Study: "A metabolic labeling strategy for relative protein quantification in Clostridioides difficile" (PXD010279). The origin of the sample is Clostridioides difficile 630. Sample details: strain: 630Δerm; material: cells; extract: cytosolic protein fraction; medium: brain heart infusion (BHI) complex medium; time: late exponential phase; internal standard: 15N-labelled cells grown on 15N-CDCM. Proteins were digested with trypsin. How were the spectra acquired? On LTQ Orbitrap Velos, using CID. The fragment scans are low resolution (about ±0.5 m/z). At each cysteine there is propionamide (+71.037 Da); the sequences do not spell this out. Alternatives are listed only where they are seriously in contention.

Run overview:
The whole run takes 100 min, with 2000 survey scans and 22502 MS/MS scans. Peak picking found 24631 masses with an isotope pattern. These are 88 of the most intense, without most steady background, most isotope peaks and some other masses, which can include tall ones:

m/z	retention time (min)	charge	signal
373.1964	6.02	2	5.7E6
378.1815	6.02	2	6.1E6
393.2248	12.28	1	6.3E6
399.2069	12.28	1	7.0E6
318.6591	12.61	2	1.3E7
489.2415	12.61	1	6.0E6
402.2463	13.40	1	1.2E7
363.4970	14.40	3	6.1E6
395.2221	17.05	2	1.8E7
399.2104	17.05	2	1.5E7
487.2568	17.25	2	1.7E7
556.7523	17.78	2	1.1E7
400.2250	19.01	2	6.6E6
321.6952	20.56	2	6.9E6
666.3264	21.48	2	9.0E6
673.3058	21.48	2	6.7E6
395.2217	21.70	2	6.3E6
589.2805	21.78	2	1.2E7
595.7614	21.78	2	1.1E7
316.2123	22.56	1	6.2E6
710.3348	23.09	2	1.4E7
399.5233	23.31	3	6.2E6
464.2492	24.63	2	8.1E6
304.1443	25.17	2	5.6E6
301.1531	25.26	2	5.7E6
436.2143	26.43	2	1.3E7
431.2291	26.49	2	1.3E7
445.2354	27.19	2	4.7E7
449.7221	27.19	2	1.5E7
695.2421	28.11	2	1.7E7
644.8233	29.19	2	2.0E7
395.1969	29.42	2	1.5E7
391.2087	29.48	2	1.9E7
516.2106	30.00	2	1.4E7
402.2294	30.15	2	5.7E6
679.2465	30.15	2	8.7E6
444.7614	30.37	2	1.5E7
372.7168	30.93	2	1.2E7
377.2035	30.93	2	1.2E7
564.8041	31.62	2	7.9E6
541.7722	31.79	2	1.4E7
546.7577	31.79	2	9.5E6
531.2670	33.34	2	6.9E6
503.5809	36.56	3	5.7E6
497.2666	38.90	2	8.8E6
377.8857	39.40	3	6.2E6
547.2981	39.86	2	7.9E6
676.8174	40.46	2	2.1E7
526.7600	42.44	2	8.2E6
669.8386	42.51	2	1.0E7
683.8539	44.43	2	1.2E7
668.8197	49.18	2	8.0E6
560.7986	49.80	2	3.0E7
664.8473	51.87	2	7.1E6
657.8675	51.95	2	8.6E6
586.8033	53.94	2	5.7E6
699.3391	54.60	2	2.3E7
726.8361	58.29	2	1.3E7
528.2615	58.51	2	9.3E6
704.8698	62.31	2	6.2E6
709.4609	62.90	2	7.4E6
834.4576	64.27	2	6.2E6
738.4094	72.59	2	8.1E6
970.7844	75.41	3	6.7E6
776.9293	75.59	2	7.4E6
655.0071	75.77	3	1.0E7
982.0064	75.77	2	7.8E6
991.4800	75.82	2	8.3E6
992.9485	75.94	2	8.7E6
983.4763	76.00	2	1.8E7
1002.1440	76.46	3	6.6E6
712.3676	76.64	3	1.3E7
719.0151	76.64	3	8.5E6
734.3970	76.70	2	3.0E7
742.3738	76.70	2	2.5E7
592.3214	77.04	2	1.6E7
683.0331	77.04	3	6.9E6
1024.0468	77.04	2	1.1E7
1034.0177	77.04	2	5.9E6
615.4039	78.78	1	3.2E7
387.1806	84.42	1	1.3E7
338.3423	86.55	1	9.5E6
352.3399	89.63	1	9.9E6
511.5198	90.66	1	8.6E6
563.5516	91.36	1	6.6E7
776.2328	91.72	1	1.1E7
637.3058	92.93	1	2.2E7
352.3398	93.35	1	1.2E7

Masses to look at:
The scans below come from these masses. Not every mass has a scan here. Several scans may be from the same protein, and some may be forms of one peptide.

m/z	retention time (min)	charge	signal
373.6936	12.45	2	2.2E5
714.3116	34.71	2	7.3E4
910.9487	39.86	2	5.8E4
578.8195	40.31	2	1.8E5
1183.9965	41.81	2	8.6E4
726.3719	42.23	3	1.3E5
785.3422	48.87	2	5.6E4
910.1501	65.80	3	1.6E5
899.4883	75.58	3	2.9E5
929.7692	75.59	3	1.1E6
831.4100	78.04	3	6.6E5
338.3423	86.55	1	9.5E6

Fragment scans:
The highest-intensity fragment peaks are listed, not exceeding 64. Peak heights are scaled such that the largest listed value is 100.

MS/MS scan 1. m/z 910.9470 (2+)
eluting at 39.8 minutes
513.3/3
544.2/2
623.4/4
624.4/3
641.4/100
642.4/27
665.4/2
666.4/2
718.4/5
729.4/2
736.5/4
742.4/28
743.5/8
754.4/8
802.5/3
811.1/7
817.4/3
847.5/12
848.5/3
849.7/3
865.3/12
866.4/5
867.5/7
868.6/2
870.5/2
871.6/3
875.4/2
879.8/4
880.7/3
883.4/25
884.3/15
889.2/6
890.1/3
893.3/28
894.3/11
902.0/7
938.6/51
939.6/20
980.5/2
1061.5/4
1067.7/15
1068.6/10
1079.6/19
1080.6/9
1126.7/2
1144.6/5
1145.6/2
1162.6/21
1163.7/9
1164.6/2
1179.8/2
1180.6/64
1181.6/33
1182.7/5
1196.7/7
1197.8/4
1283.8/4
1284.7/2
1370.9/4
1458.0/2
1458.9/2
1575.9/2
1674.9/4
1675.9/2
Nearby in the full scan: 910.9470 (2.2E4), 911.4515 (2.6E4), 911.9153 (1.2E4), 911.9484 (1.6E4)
Fragment annotation: y(6) 641.4, y(7) +T 742.4, y(9) +PV 938.6, y(10) +E 1067.7, y(11) +E 1196.7, y(12) +S 1283.8, y(13) +S 1370.9, y(15)++ +YS 811.1, y(16)++ +L 867.5, b(7) 754.4, b(8) +E 883.4, b(9) +P 980.5, b(10) +V 1079.6, b(11) +T 1180.6, b(15) 1575.9, b(16) +V 1674.9, y(6)-H2O 623.4, b(7)-H2O 736.5, b(8)-H2O 865.3, b(10)-H2O 1061.5, b(11)-H2O 1162.6, prec-H2O++ 902.0, y(7) isotope 743.5, b(8) isotope 884.3, y(9) isotope 939.6, y(10) isotope 1068.6, b(10) isotope 1080.6, b(11)-H2O isotope 1163.7, b(11) isotope 1181.6, y(11) isotope 1197.8, y(12) isotope 1284.7, b(16) isotope 1675.9
Candidates, best first:
1) SLYSSSEEPVTPPSNVK (0.99)

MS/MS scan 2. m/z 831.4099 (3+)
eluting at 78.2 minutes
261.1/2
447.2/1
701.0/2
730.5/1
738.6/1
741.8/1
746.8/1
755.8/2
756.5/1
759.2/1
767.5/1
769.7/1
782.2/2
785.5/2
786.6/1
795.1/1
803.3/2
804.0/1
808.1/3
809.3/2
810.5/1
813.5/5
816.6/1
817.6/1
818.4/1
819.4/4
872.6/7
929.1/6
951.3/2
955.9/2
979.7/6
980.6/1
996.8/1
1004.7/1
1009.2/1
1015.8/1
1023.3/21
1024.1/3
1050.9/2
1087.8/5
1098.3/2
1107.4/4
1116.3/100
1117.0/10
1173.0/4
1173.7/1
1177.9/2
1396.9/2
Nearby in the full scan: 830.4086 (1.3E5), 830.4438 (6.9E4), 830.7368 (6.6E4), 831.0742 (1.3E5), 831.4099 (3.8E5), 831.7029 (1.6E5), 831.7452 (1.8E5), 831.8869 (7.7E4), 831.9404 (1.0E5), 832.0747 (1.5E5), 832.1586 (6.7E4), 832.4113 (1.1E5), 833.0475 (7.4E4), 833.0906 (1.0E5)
Fragment annotation: -
Candidates, best first: no peptide assigned

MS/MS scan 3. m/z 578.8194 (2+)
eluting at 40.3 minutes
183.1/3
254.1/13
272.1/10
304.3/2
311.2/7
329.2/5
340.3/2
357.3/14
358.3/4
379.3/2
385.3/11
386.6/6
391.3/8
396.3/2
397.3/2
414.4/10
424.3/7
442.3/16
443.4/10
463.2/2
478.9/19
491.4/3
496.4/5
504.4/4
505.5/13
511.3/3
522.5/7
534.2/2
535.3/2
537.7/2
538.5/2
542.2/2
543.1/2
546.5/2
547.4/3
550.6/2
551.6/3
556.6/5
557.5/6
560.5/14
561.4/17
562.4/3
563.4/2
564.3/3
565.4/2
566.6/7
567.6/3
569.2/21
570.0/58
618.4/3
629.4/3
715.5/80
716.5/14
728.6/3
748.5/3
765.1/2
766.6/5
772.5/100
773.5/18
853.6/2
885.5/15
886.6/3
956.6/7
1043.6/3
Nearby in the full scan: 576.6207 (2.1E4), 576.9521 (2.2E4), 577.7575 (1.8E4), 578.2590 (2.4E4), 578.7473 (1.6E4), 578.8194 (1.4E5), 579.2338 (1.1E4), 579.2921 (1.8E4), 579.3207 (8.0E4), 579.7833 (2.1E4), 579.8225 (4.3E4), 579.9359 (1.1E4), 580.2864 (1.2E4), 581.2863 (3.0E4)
Fragment annotation: y(2) +RE 304.3, y(3) +S 391.3, y(4) +L 504.4, y(5) +G 561.4, y(6) +G 618.4, y(7) +P 715.5, y(8) +G 772.5, y(9) +L 885.5, y(10) +A 956.6, y(10)++ 478.9, y(11) +S 1043.6, b(3) +LSA 272.1, b(4) +L 385.3, b(5) +G 442.3, b(9) 766.6, b(10) +S 853.6, b(11)++ +R 505.5, b(2)-H2O 183.1, b(3)-H2O 254.1, b(5)-H2O 424.3, b(9)-H2O 748.5, a(4) 357.3, a(5) 414.4, prec-H2O++ 570.0, y(5) isotope 562.4, y(7) isotope 716.5, y(8) isotope 773.5, y(9) isotope 886.6
Candidates, best first:
1) LSALGPGGLSRE (0.99)

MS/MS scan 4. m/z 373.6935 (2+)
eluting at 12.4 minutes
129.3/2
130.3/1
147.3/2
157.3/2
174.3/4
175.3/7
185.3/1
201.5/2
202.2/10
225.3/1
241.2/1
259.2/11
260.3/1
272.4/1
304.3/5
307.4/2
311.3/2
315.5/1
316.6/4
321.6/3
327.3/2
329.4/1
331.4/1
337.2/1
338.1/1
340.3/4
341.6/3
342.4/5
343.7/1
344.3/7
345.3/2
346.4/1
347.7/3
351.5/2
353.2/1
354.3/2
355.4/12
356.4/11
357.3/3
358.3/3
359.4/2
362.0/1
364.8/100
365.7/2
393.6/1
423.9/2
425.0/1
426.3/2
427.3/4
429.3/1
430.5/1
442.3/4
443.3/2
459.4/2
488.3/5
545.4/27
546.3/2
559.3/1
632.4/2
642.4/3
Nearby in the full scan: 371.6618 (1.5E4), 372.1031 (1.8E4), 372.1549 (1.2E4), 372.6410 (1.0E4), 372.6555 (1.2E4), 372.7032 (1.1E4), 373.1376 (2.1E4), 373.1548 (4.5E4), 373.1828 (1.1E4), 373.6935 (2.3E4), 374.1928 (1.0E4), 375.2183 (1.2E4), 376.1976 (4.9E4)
Fragment annotation: y(1) +R 175.3, y(2) +E 304.3, y(4) +IA 488.3, y(5) +G 545.4, b(2) +NS 202.2, b(3) +G 259.2, y(1)-H2O 157.3, b(4)-NH3 355.4, a(2) 174.3, prec-H2O++ 364.8, y(5) isotope 546.3
Candidates, best first:
1) NSGIAER (0.98)

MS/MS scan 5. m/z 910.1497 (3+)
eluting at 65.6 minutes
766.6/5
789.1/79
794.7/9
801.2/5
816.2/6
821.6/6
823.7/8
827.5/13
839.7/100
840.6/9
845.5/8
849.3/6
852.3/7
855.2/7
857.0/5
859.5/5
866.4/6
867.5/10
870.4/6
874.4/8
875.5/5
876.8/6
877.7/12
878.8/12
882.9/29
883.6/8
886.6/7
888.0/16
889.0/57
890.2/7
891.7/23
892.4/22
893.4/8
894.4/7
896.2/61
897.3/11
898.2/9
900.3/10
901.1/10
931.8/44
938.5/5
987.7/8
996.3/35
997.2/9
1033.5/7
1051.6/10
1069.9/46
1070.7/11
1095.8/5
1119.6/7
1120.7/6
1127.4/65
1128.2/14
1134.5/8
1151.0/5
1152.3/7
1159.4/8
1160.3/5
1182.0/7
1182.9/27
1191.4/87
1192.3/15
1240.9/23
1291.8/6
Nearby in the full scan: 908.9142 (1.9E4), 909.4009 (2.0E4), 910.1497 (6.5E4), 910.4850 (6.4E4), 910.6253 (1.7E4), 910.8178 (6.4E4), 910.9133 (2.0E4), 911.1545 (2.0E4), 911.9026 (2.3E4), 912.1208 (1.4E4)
Fragment annotation: y(15)++ 789.1, y(16)++ +T 839.7, y(17)++ +I 896.2, y(18)++ +A 931.8, y(19)++ +E 996.3, y(20)++ +M[Oxidation] 1069.9, y(21)++ +D 1127.4, y(22)++ +Q 1191.4, y(22)+++ 794.7, y(23)++ +V 1240.9, b(7) 867.5, b(8) +A 938.5, b(10) +IT 1152.3, b(16)++ 888.0, b(7)-H2O 849.3, b(10)-H2O 1134.5, b(9) or y(10)-NH3 1051.6
Candidates, best first:
1) M[Oxidation]TVQDM[Oxidation]EAITPQALVNIRPVSAAIK (0.99)

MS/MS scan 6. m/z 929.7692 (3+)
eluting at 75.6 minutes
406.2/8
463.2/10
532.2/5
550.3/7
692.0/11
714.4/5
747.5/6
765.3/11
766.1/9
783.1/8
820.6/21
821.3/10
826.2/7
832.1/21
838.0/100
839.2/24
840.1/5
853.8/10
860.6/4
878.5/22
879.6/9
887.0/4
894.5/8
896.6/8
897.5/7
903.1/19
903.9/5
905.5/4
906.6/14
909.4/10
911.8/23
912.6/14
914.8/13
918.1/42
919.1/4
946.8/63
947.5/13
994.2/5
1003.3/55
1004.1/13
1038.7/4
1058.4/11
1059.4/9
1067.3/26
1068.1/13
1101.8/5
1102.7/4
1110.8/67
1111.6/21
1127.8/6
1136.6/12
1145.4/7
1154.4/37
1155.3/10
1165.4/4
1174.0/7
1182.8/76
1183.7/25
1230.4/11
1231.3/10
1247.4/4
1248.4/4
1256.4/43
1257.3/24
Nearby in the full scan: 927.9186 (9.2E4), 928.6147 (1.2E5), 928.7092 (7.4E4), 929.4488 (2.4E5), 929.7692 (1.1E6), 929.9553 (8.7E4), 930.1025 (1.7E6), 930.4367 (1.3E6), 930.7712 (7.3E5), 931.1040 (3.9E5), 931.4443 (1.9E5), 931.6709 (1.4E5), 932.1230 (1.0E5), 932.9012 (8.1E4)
Fragment annotation: y(6) 714.4, y(9) +NPL 1038.7, y(12)++ +DQT 692.0, y(15)++ +QFM[Oxidation] 903.1, y(16)++ +S 946.8, y(17)++ +L 1003.3, y(18)++ +Q 1067.3, y(19)++ +S 1110.8, y(20)++ +S 1154.4, y(21)++ +G 1182.8, y(22)++ +F 1256.4, y(22)+++ 838.0, y(23)+++ +F 887.0, b(8) 896.6, y(8)-H2O 906.6, y(17)-H2O++ 994.2, b(3)-H2O 406.2, b(5)-H2O 550.3, b(8)-H2O 878.5, b(20)-H2O++ 1136.6, b(4)-H2O or y(8)++ 463.2, y(13)++ or b(7)-H2O 765.3, b(8)-H2O isotope 879.6
Candidates, best first:
1) EFFGSSQLSQFM[Oxidation]DQTNPLSELTHK (0.99)

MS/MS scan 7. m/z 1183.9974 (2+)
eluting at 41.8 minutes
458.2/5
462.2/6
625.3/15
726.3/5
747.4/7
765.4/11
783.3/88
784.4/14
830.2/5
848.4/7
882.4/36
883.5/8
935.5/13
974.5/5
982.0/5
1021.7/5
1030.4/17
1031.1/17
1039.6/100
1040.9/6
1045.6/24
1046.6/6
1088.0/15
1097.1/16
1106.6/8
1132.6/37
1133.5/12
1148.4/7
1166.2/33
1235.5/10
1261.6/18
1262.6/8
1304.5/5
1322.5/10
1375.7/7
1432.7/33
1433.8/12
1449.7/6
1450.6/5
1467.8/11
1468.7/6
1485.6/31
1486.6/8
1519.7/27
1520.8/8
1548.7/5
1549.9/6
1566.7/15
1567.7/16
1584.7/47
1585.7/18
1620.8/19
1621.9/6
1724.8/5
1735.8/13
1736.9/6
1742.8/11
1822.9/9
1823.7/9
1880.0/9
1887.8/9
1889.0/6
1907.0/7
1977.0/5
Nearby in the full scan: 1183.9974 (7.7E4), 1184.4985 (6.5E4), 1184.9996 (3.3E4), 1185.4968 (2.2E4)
Fragment annotation: y(4) 462.2, y(5) +Y 625.3, y(6) +T 726.3, y(7) +G 783.3, y(8) +V 882.4, y(9) +Y 1045.6, y(10) +S 1132.6, y(11) +E 1261.6, y(12) +N 1375.7, y(13) +G 1432.7, y(14) +S 1519.7, y(15) +T 1620.8, y(16) +D 1735.8, y(17) +S 1822.9, y(18) +G 1880.0, y(20)++ +PT 1039.6, y(21)++ +D 1097.1, b(8) 747.4, b(9) +T 848.4, b(10) +S 935.5, b(12) +GN 1106.6, b(13) +E 1235.5, b(14) +S 1322.5, b(15) +Y 1485.6, b(16) +V 1584.7, b(18) +GT 1742.8, b(20) +YA 1977.0, y(7)-H2O 765.4, y(19)-H2O++ 982.0, y(21)-H2O++ 1088.0, b(11)-H2O 974.5, b(14)-H2O 1304.5, b(15)-H2O 1467.8, b(16)-H2O 1566.7, b(16)-NH3 1567.7, b(18)-H2O 1724.8, b(19)-H2O 1887.8, y(7) isotope 784.4, y(8) isotope 883.5, y(9) isotope 1046.6, y(10) isotope 1133.5, y(11) isotope 1262.6, y(13) isotope 1433.8, b(15) isotope 1486.6, y(14) isotope 1520.8, b(16) isotope 1585.7, y(15) isotope 1621.9, y(16) isotope 1736.9, y(17) isotope 1823.7
Candidates, best first:
1) SSDPTGSDTSGNESYVGTYADTR (0.99)

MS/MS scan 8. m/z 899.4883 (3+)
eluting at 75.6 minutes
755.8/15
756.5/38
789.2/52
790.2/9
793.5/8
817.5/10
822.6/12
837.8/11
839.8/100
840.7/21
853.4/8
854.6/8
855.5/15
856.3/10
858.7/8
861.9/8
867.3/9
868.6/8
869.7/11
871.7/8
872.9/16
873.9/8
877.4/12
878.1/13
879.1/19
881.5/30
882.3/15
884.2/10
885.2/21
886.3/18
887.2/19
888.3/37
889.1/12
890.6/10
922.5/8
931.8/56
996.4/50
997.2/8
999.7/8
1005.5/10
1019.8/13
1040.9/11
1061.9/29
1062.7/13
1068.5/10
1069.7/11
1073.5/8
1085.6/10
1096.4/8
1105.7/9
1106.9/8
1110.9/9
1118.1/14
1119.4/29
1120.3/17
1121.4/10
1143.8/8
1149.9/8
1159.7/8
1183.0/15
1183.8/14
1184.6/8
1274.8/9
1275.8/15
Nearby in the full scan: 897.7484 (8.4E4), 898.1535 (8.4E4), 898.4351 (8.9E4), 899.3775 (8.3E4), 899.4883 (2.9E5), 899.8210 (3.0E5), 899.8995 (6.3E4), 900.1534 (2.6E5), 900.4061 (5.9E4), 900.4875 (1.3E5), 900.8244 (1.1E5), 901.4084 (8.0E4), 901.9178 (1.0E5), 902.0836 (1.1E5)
Compared with scan 5, the neutral mass is about 31.98 Da lighter. The peaks in common include that scan's y(15)++, y(16)++, y(18)++ and y(19)++.
Fragment annotation: y(10) 1068.5, y(15)++ 789.2, y(16)++ +T 839.8, y(18)++ +AI 931.8, y(19)++ +E 996.4, y(20)++ +M 1061.9, y(21)++ +D 1119.4, b(24)++ 1275.8, y(18)-H2O++ 922.5, b(8)-H2O 888.3, b(14)-H2O++ 756.5
Candidates, best first:
1) MTVQDMEAITPQALVNIRPVSAAIK (0.90)

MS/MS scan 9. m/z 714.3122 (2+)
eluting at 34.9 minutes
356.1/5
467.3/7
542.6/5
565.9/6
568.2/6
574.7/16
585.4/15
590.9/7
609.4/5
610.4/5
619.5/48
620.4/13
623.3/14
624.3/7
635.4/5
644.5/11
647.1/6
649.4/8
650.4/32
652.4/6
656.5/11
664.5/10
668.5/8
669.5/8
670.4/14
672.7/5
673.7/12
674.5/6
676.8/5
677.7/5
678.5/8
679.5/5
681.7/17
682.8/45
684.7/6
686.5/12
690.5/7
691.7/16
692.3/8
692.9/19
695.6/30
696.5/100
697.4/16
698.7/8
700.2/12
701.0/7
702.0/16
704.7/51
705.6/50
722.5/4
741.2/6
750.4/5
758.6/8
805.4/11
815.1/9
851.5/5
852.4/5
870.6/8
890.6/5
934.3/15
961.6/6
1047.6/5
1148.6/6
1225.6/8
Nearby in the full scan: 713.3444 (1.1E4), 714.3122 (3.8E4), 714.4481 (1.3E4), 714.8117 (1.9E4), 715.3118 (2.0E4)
Fragment annotation: -
Candidates, best first: unidentified

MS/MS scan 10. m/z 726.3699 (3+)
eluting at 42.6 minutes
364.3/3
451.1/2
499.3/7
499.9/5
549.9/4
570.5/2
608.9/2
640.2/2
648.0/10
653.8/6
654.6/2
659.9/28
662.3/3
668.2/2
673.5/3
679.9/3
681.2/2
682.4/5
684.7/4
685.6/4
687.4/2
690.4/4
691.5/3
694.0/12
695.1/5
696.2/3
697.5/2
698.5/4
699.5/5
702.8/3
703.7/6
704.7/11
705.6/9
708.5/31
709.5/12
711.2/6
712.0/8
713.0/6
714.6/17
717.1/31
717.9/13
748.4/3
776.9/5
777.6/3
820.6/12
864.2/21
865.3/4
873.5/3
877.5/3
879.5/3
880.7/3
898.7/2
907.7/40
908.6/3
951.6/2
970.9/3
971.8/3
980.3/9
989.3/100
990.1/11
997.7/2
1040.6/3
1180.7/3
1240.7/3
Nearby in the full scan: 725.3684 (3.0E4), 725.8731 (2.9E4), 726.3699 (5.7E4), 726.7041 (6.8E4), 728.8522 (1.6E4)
Fragment annotation: y(9) 997.7, y(10)++ +T 549.9, y(12)++ +PV 648.0, y(14)++ +EE 776.9, y(15)++ +S 820.6, y(16)++ +S 864.2, y(17)++ +S 907.7, y(18)++ +Y 989.3, y(18)+++ 659.9, b(3) +SLY 364.3, b(18)++ 951.6, y(6)-H2O 698.5
Candidates, best first:
1) SLYSSSEEPVTPPSNVKVEK (0.99)

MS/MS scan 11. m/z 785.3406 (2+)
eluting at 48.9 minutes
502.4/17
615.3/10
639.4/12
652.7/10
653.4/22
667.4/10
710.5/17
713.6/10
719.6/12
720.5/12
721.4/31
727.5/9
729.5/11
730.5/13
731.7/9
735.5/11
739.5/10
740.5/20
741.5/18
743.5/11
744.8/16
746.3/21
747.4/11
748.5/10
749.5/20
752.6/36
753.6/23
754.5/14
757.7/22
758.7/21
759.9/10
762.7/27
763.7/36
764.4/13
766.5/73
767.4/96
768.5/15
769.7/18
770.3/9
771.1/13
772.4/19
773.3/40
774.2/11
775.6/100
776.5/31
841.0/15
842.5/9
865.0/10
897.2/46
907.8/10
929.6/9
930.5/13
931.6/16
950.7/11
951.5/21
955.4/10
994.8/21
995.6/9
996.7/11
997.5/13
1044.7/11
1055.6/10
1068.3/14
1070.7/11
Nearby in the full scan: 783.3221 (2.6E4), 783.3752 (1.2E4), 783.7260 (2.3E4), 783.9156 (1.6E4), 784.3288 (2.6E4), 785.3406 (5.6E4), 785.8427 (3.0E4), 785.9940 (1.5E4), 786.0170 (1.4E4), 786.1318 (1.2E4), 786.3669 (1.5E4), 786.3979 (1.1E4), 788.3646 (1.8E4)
Fragment annotation: -
Candidates, best first: unassigned

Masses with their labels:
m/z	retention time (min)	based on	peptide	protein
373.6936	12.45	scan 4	NSGIAER	rpoB
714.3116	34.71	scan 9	unknown	-
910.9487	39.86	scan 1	SLYSSSEEPVTPPSNVK	cwp19
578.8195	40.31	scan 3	LSALGPGGLSRE	rpoB
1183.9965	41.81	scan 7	SSDPTGSDTSGNESYVGTYADTR	cwp19
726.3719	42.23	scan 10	SLYSSSEEPVTPPSNVKVEK	cwp19
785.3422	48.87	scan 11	unknown	-
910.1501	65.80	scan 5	M[Oxidation]TVQDM[Oxidation]EAITPQALVNIRPVSAAIK	rpoB
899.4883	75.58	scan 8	MTVQDMEAITPQALVNIRPVSAAIK	rpoB
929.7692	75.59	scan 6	EFFGSSQLSQFM[Oxidation]DQTNPLSELTHK	rpoB
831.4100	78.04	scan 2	unknown	-
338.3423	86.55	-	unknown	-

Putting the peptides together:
- Scans 1, 7 and 10: 3 peptides of Cell surface protein cwp19 (cwp19, Q183K2). These scans cover residues 259-281 and 384-403 of its 703 residues.
- Scans 3, 4, 5, 6 and 8: 4 peptides of DNA-directed RNA polymerase subunit beta (rpoB, Q18CF1). These scans cover residues 455-503, 506-517 and 699-705 of its 1238 residues.